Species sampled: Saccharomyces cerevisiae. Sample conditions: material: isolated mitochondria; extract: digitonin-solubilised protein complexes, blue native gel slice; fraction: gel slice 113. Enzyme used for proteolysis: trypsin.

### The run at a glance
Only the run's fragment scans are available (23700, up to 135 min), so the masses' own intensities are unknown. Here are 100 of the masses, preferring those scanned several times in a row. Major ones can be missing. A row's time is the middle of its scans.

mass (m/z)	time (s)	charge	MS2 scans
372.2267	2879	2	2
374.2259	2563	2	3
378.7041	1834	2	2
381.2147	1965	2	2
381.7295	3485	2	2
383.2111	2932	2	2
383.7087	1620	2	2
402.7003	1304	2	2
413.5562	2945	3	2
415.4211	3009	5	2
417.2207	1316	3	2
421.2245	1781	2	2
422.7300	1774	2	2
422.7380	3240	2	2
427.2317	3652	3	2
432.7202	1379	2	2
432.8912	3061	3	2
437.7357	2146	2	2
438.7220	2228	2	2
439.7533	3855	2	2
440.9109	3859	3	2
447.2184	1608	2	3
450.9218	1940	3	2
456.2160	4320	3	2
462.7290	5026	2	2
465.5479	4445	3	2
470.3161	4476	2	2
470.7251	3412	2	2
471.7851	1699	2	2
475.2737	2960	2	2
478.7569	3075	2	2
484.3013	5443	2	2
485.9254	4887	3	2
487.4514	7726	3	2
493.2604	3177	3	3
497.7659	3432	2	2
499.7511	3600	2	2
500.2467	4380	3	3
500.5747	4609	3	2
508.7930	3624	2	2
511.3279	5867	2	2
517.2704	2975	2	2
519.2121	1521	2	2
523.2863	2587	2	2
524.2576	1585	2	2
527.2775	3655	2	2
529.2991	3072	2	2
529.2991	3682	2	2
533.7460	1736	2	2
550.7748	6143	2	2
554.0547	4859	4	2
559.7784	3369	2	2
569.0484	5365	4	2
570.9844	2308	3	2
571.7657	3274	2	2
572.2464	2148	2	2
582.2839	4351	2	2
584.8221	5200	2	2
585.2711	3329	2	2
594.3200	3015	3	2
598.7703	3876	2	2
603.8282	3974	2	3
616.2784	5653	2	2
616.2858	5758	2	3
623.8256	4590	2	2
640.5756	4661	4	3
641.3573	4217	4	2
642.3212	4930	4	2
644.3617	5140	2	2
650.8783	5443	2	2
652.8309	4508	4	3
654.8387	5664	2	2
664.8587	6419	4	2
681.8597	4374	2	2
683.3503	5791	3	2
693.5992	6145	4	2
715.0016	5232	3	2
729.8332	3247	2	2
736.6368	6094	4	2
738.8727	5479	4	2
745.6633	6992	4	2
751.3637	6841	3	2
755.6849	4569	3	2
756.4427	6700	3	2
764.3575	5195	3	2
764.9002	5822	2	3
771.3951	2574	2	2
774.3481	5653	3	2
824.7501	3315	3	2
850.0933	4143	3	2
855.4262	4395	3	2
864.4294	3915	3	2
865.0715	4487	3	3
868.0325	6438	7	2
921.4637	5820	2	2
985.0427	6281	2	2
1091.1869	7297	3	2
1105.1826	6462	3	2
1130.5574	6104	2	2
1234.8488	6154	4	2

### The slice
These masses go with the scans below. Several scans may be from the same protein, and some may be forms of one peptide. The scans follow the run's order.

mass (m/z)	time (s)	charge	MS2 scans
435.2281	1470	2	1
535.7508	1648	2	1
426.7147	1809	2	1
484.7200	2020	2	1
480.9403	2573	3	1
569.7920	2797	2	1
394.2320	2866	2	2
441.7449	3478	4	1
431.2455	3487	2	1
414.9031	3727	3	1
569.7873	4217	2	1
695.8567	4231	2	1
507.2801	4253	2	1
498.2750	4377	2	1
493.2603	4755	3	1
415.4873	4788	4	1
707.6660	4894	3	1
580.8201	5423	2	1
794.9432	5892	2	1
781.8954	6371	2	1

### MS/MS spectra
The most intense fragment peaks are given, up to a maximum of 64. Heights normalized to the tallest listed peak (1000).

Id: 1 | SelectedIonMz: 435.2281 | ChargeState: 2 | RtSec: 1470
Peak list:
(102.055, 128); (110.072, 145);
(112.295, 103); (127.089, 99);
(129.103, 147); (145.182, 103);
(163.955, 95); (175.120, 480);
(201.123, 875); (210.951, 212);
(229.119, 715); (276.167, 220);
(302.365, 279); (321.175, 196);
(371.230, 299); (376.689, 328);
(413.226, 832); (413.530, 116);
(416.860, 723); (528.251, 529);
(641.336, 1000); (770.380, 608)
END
Call: VELDHTR
Confidence in the match: firm, 99%
Protein: Exoribonuclease II, mitochondrial (DSS1, P39112)
Ion assignments: 175.120 = y(1) | 276.167 = y(2) | 413.226 = y(3) | 528.251 = y(4) | 641.336 = y(5) | 321.175 = y(5)^2 | 770.380 = y(6) | 229.119 = b(2) | 376.689 = y(6)-H2O^2 | 201.123 = a(2) | 102.055 = immonium E | 110.072 = immonium H

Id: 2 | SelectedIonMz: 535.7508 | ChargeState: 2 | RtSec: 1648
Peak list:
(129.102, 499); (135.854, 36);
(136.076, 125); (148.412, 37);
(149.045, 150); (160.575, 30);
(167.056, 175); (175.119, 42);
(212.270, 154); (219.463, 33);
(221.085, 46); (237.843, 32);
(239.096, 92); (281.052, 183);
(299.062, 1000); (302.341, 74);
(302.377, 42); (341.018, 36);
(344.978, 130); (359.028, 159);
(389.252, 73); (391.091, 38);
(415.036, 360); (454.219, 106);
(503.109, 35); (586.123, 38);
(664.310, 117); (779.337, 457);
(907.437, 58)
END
Call: YKDC[+57.0215]DITR
Confidence in the match: firm, 99%
Protein: Exoribonuclease II, mitochondrial (DSS1, P39112)
Ion assignments: 175.119 = y(1) | 389.252 = y(3) | 664.310 = y(5) | 779.337 = y(6) | 907.437 = y(7) | 454.219 = y(7)^2 | 391.091 = internal-DC[+57.0215]D | 136.076 = immonium Y

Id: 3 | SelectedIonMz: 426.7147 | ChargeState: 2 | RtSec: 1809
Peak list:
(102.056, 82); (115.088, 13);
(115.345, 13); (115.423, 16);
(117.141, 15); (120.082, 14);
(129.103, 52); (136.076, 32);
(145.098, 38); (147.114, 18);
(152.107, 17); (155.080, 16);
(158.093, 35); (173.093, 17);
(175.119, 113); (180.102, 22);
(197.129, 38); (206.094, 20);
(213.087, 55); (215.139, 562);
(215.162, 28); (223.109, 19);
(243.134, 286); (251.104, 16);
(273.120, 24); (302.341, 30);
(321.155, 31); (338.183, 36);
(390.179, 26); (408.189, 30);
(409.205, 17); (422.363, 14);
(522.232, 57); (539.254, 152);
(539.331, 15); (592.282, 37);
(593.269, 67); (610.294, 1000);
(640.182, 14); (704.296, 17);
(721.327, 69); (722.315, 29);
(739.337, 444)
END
Call: LEANSYR
Confidence in the match: firm, 99%
Protein: Exoribonuclease II, mitochondrial (DSS1, P39112)
Ion assignments: 175.119 = y(1) | 338.183 = y(2) | 539.254 = y(4) | 610.294 = y(5) | 739.337 = y(6) | 243.134 = b(2) | 158.093 = y(1)-NH3 | 321.155 = y(2)-NH3 | 408.189 = y(3)-NH3 | 522.232 = y(4)-NH3 | 592.282 = y(5)-H2O | 593.269 = y(5)-NH3 | 721.327 = y(6)-H2O | 722.315 = y(6)-NH3 | 215.139 = a(2) | 223.109 = internal-SY-CO | 251.104 = internal-SY | 273.120 = internal-ANS | 102.056 = immonium E | 136.076 = immonium Y

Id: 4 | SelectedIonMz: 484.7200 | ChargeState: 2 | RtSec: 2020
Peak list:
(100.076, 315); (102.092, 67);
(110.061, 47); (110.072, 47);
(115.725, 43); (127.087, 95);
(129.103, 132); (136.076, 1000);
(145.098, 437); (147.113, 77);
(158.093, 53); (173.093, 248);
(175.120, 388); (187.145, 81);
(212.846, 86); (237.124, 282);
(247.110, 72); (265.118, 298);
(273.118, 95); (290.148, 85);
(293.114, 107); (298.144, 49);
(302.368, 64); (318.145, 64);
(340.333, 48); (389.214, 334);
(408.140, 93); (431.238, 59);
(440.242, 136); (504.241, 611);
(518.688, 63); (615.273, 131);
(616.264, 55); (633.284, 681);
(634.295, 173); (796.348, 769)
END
Call: ATYEDVDR
Confidence in the match: firm, 99%
Protein: Exoribonuclease II, mitochondrial (DSS1, P39112)
Ion assignments: 175.120 = y(1) | 290.148 = y(2) | 389.214 = y(3) | 504.241 = y(4) | 633.284 = y(5) | 796.348 = y(6) | 173.093 = b(2) | 158.093 = y(1)-NH3 | 273.118 = y(2)-NH3 | 615.273 = y(5)-H2O | 616.264 = y(5)-NH3 | 318.145 = b(3)-H2O | 145.098 = a(2) | 237.124 = internal-TY-CO | 247.110 = internal-TY-H2O | 265.118 = internal-TY | 293.114 = internal-YE | 408.140 = internal-YED | 136.076 = immonium Y

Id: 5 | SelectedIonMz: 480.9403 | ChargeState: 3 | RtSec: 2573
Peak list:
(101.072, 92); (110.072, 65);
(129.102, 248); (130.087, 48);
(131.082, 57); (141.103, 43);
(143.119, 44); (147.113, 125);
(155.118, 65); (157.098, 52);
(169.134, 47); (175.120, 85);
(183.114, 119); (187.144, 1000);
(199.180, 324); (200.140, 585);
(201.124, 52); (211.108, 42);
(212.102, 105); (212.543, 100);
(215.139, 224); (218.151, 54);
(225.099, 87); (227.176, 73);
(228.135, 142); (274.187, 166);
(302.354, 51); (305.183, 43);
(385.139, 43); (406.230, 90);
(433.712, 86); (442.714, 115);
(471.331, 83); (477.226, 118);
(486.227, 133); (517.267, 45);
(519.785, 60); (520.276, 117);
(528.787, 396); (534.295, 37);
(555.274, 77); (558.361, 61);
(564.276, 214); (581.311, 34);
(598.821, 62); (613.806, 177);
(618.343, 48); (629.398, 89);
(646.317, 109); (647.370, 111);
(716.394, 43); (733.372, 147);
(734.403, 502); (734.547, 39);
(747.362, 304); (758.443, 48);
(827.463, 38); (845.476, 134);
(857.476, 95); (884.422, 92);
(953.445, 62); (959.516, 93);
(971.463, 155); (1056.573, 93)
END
Call: ILGTPNSEASPVKK
Confidence in the match: firm, 99%
Protein: Exoribonuclease II, mitochondrial (DSS1, P39112)
Ion assignments: 147.113 = y(1) | 471.331 = y(4) | 558.361 = y(5) | 629.398 = y(6) | 758.443 = y(7) | 845.476 = y(8) | 959.516 = y(9) | 1056.573 = y(10) | 528.787 = y(10)^2 | 227.176 = b(2) | 129.102 = y(1)-H2O | 130.087 = y(1)-NH3 | 827.463 = y(8)-H2O | 519.785 = y(10)-H2O^2 | 520.276 = y(10)-NH3^2 | 598.821 = y(12)-H2O^2 | 199.180 = a(2)

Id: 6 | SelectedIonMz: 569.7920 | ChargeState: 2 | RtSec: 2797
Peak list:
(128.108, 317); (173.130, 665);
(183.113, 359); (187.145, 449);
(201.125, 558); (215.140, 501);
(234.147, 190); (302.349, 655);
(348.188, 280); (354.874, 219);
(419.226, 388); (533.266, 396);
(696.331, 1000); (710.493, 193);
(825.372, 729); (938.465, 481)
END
Call: VTLEYNANSK
Confidence in the match: firm, 99%
Protein: Translocation protein SEC72 (SEC72, P39742)
Ion assignments: 234.147 = y(2) | 348.188 = y(3) | 419.226 = y(4) | 533.266 = y(5) | 696.331 = y(6) | 825.372 = y(7) | 938.465 = y(8) | 201.125 = b(2) | 183.113 = b(2)-H2O | 173.130 = a(2) | 187.145 = internal-TL-CO | 215.140 = internal-TL

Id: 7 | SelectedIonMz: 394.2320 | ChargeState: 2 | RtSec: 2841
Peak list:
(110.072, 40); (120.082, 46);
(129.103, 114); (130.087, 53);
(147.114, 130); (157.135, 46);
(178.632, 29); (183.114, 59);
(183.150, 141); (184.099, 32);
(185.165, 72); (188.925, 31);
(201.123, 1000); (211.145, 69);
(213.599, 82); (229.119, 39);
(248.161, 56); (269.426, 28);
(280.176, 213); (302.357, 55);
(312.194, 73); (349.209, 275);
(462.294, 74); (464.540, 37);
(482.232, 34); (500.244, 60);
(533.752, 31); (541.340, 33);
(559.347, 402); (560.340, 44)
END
Call: DLPITTK
Confidence in the match: firm, 99%
Protein: Exoribonuclease II, mitochondrial (DSS1, P39112)
Ion assignments: 147.114 = y(1) | 248.161 = y(2) | 349.209 = y(3) | 462.294 = y(4) | 559.347 = y(5) | 280.176 = y(5)^2 | 229.119 = b(2) | 129.103 = y(1)-H2O | 130.087 = y(1)-NH3 | 541.340 = y(5)-H2O | 201.123 = a(2) | 183.150 = internal-LP-CO | 211.145 = internal-LP | 312.194 = internal-PIT

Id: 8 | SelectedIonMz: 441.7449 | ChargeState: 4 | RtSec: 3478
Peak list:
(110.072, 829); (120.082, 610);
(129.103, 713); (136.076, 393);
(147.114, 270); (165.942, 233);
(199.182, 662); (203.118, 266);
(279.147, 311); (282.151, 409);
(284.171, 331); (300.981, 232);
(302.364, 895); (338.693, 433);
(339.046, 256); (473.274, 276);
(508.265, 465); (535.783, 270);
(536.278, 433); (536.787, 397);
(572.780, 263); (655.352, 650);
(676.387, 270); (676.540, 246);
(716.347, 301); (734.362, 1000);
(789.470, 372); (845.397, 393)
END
Call: LPAGIHSLIQPESHHK
Confidence in the match: good, 90%
Protein: Exoribonuclease II, mitochondrial (DSS1, P39112)
Ion assignments: 147.114 = y(1) | 284.171 = y(2) | 508.265 = y(4) | 734.362 = y(6) | 676.387 = b(7) | 338.693 = b(7)^2 | 789.470 = b(8) | 129.103 = y(1)-H2O | 716.347 = y(6)-H2O | 845.397 = y(7)-NH3 | 536.278 = y(9)-NH3^2 | 110.072 = immonium H

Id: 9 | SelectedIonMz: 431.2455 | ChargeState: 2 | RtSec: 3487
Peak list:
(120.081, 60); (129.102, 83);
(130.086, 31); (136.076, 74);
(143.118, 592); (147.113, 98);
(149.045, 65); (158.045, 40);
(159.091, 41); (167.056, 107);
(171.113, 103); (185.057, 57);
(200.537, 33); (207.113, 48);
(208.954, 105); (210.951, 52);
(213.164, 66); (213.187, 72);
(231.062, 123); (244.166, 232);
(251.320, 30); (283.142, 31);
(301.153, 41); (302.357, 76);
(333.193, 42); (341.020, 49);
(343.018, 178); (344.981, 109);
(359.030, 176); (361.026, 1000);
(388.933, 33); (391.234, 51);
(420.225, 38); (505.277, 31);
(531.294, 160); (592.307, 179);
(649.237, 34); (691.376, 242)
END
Call: GIVSNFPK
Confidence in the match: firm, 99%
Protein: Exoribonuclease II, mitochondrial (DSS1, P39112)
Ion assignments: 147.113 = y(1) | 244.166 = y(2) | 391.234 = y(3) | 505.277 = y(4) | 592.307 = y(5) | 691.376 = y(6) | 171.113 = b(2) | 129.102 = y(1)-H2O | 130.086 = y(1)-NH3 | 143.118 = a(2) | 283.142 = internal-VSN-H2O | 301.153 = internal-VSN | 120.081 = immonium F

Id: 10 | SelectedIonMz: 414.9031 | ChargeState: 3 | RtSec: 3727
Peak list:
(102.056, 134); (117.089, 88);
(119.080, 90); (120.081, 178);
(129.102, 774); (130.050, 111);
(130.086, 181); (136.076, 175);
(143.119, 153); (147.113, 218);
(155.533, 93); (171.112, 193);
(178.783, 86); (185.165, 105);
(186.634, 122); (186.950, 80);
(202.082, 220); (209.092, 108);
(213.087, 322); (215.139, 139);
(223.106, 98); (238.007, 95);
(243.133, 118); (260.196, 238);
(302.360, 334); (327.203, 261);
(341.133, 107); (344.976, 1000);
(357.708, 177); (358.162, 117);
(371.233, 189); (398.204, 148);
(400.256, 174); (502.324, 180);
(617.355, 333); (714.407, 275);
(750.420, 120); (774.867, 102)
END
Call: TKGLEPDIELK
Confidence in the match: firm, 99%
Protein: Exoribonuclease II, mitochondrial (DSS1, P39112)
Ion assignments: 147.113 = y(1) | 260.196 = y(2) | 502.324 = y(4) | 617.355 = y(5) | 714.407 = y(6) | 357.708 = y(6)^2 | 400.256 = b(4) | 129.102 = y(1)-H2O | 130.086 = y(1)-NH3 | 371.233 = y(3)-H2O | 358.162 = internal-DIE | 102.056 = immonium E

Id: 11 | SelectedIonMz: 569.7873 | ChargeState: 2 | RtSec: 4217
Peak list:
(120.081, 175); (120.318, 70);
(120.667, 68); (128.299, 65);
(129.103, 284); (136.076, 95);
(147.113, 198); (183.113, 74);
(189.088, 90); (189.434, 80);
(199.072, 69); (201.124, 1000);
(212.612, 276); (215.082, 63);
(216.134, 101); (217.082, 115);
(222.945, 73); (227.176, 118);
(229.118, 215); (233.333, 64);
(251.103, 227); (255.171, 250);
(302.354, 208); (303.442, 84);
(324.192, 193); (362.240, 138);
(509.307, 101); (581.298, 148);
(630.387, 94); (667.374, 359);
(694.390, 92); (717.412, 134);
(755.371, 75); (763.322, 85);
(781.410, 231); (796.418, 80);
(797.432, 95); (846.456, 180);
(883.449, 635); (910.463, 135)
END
Call: DLESLSM[+15.9949]ISK
Confidence in the match: firm, 99%
Protein: Exoribonuclease II, mitochondrial (DSS1, P39112)
Ion assignments: 147.113 = y(1) | 581.298 = y(5) | 694.390 = y(6) | 781.410 = y(7) | 910.463 = y(8) | 229.118 = b(2) | 129.103 = y(1)-H2O | 216.134 = y(2)-H2O | 630.387 = y(6)-CH4SO | 717.412 = y(7)-CH4SO | 846.456 = y(8)-CH4SO | 201.124 = a(2)

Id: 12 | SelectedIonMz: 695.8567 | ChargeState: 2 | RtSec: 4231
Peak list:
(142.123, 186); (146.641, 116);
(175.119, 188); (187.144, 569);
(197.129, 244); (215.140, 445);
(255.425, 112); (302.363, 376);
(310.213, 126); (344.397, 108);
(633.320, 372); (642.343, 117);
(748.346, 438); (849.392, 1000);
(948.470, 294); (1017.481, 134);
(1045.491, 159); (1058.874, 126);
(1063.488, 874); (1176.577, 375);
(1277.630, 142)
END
Call: no peptide assigned

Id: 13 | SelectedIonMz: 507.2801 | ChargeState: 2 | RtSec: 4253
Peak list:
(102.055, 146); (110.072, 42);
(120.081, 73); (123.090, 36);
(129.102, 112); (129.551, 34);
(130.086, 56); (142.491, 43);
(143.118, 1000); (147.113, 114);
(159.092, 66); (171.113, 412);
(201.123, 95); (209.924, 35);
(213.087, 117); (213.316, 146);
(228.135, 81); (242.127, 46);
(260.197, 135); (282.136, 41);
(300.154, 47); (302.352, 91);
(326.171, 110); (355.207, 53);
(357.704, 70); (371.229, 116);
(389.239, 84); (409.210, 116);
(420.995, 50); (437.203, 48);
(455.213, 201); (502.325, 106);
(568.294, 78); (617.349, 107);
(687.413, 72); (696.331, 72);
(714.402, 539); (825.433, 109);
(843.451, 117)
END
Against scan 10, this peptide measures about 229.14 Da lighter. Shared peaks include that scan's y(1), y(2), y(4), y(5), y(6) and y(6)^2. Moved by the same mass: that scan's b(4) to 171.113 (b(2) here).
Call: GLEPDIELK
Confidence in the match: firm, 99%
Protein: Exoribonuclease II, mitochondrial (DSS1, P39112)
Ion assignments: 147.113 = y(1) | 260.197 = y(2) | 389.239 = y(3) | 502.325 = y(4) | 617.349 = y(5) | 714.402 = y(6) | 357.704 = y(6)^2 | 843.451 = y(7) | 171.113 = b(2) | 300.154 = b(3) | 129.102 = y(1)-H2O | 130.086 = y(1)-NH3 | 371.229 = y(3)-H2O | 825.433 = y(7)-H2O | 143.118 = a(2) | 213.087 = internal-PD | 326.171 = internal-PDI | 455.213 = internal-LEPD | 568.294 = internal-PDIEL | 102.055 = immonium E

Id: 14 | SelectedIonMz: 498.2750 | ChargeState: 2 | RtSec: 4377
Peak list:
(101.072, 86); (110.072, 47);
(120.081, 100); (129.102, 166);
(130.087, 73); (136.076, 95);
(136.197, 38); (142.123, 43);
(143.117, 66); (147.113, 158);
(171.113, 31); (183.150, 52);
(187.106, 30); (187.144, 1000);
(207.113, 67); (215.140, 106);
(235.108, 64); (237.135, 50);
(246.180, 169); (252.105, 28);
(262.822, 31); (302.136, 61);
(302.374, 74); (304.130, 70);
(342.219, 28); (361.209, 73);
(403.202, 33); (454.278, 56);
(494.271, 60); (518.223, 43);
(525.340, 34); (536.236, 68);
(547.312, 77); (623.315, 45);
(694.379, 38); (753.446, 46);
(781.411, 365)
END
Call: TISFSVDVK
Confidence in the match: firm, 99%
Protein: Exoribonuclease II, mitochondrial (DSS1, P39112)
Ion assignments: 147.113 = y(1) | 246.180 = y(2) | 361.209 = y(3) | 547.312 = y(5) | 694.379 = y(6) | 781.411 = y(7) | 215.140 = b(2) | 129.102 = y(1)-H2O | 130.087 = y(1)-NH3 | 187.144 = a(2) | 187.106 = internal-SV | 207.113 = internal-SF-CO | 235.108 = internal-SF | 302.136 = internal-SVD | 120.081 = immonium F

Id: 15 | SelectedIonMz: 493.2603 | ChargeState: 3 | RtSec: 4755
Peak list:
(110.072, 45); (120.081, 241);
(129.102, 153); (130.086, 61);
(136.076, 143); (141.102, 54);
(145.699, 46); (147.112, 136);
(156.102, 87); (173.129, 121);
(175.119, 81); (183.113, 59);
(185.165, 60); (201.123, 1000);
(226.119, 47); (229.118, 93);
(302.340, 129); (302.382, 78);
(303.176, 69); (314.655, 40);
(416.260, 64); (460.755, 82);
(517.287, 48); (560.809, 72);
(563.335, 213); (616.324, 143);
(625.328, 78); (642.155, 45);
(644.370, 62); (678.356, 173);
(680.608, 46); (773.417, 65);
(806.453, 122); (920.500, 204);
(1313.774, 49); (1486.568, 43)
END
Call: DIESINKDFLQR
Confidence in the match: firm, 99%
Protein: Exoribonuclease II, mitochondrial (DSS1, P39112)
Ion assignments: 175.119 = y(1) | 303.176 = y(2) | 416.260 = y(3) | 563.335 = y(4) | 678.356 = y(5) | 806.453 = y(6) | 920.500 = y(7) | 460.755 = y(7)^2 | 517.287 = y(8)^2 | 560.809 = y(9)^2 | 625.328 = y(10)^2 | 229.118 = b(2) | 616.324 = y(10)-H2O^2 | 201.123 = a(2) | 120.081 = immonium F

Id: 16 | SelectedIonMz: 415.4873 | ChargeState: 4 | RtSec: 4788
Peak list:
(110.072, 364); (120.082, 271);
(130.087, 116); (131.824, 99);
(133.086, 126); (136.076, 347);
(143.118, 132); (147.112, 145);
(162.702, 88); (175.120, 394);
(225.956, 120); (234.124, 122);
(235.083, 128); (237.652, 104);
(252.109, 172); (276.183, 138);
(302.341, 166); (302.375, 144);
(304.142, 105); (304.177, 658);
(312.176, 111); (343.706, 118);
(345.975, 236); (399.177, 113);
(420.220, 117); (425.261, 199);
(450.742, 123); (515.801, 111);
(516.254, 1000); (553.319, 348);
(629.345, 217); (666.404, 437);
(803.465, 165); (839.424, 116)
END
Call: RFPDLINHLQIHR
Confidence in the match: firm, 99%
Protein: Exoribonuclease II, mitochondrial (DSS1, P39112)
Ion assignments: 175.120 = y(1) | 312.176 = y(2) | 425.261 = y(3) | 553.319 = y(4) | 666.404 = y(5) | 803.465 = y(6) | 515.801 = y(8)^2 | 304.177 = b(2) | 516.254 = b(4) | 629.345 = b(5) | 450.742 = y(7)-NH3^2 | 420.220 = b(7)-NH3^2 | 276.183 = a(2) | 252.109 = internal-NH | 110.072 = immonium H | 120.082 = immonium F

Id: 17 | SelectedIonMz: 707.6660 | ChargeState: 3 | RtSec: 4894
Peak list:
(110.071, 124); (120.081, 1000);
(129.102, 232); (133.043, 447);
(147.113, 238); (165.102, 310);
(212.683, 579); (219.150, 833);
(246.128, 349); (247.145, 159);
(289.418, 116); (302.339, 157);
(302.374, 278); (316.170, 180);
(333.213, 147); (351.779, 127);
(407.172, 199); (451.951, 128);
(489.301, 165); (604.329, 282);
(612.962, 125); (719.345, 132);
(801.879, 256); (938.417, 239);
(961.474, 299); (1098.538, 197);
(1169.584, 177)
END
Call: VFC[+57.0215]IDSETAHEIDDGVSVK
Confidence in the match: firm, 99%
Protein: Exoribonuclease II, mitochondrial (DSS1, P39112)
Ion assignments: 147.113 = y(1) | 333.213 = y(3) | 489.301 = y(5) | 604.329 = y(6) | 719.345 = y(7) | 961.474 = y(9) | 1098.538 = y(10) | 1169.584 = y(11) | 247.145 = b(2) | 407.172 = b(3) | 938.417 = b(17)^2 | 129.102 = y(1)-H2O | 219.150 = a(2) | 110.071 = immonium H | 120.081 = immonium F | 133.043 = immonium C(cam)

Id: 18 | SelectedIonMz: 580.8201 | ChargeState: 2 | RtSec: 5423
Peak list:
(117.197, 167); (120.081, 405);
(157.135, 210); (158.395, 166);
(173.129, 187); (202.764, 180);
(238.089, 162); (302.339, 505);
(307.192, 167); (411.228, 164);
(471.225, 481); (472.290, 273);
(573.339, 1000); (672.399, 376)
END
Call: [-17.0265]-QYLTVTSPLR
Confidence in the match: good, 90%
Protein: Exoribonuclease II, mitochondrial (DSS1, P39112)
Ion assignments: 472.290 = y(4) | 573.339 = y(5) | 672.399 = y(6) | 471.225 = b(4)-H2O

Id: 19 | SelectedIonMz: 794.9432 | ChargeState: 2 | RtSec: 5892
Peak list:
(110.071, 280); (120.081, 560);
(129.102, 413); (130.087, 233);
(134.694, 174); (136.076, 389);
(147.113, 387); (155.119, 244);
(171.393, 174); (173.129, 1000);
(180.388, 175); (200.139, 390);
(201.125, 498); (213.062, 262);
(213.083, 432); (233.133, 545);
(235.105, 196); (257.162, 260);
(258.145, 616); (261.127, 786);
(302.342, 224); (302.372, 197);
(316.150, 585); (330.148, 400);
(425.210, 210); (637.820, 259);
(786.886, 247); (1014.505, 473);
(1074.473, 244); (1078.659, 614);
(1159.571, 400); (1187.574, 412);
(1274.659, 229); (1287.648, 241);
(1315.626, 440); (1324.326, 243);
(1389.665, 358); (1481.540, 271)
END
Call: none found

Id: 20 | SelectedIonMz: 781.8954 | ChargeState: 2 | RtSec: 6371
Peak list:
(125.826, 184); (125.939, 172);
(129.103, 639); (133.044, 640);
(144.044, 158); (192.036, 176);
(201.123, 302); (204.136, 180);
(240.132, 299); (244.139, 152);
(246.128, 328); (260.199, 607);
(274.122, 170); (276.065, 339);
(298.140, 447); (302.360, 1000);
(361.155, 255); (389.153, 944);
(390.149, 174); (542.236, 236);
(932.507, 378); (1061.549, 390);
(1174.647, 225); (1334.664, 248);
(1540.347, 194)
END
Call: IDC[+57.0215]LEGMLELEKL
Confidence in the match: good, 90%
Protein: Exoribonuclease II, mitochondrial (DSS1, P39112)
Ion assignments: 260.199 = y(2) | 932.507 = y(8) | 1061.549 = y(9) | 1174.647 = y(10) | 1334.664 = y(11) | 389.153 = b(3) | 201.123 = a(2) | 361.155 = a(3) | 133.044 = immonium C(cam)

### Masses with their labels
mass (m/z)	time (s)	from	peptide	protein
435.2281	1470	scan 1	VELDHTR	DSS1
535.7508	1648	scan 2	YKDC[+57.0215]DITR	DSS1
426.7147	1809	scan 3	LEANSYR	DSS1
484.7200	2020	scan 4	ATYEDVDR	DSS1
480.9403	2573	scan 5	ILGTPNSEASPVKK	DSS1
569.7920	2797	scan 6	VTLEYNANSK	SEC72
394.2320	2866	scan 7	DLPITTK	DSS1
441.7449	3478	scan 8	LPAGIHSLIQPESHHK	DSS1
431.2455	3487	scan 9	GIVSNFPK	DSS1
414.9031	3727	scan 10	TKGLEPDIELK	DSS1
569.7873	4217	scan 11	DLESLSM[+15.9949]ISK	DSS1
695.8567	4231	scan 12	unassigned	-
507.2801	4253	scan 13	GLEPDIELK	DSS1
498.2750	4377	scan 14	TISFSVDVK	DSS1
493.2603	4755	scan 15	DIESINKDFLQR	DSS1
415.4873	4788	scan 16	RFPDLINHLQIHR	DSS1
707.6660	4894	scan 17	VFC[+57.0215]IDSETAHEIDDGVSVK	DSS1
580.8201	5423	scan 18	[-17.0265]-QYLTVTSPLR	DSS1
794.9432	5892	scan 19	unassigned	-
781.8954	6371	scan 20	IDC[+57.0215]LEGMLELEKL	DSS1

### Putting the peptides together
- Scans 1, 2, 3, 4, 5, 7, 8, 9, 10, 11, 13, 14, 15, 16, 17, 18 and 20: 17 peptides of Exoribonuclease II, mitochondrial (DSS1, P39112). These scans cover residues 42-48, 69-91, 217-232, 272-278, 393-399, 455-462, 530-548, 624-632, 654-693, 828-850 and 957-969 of its 969 residues.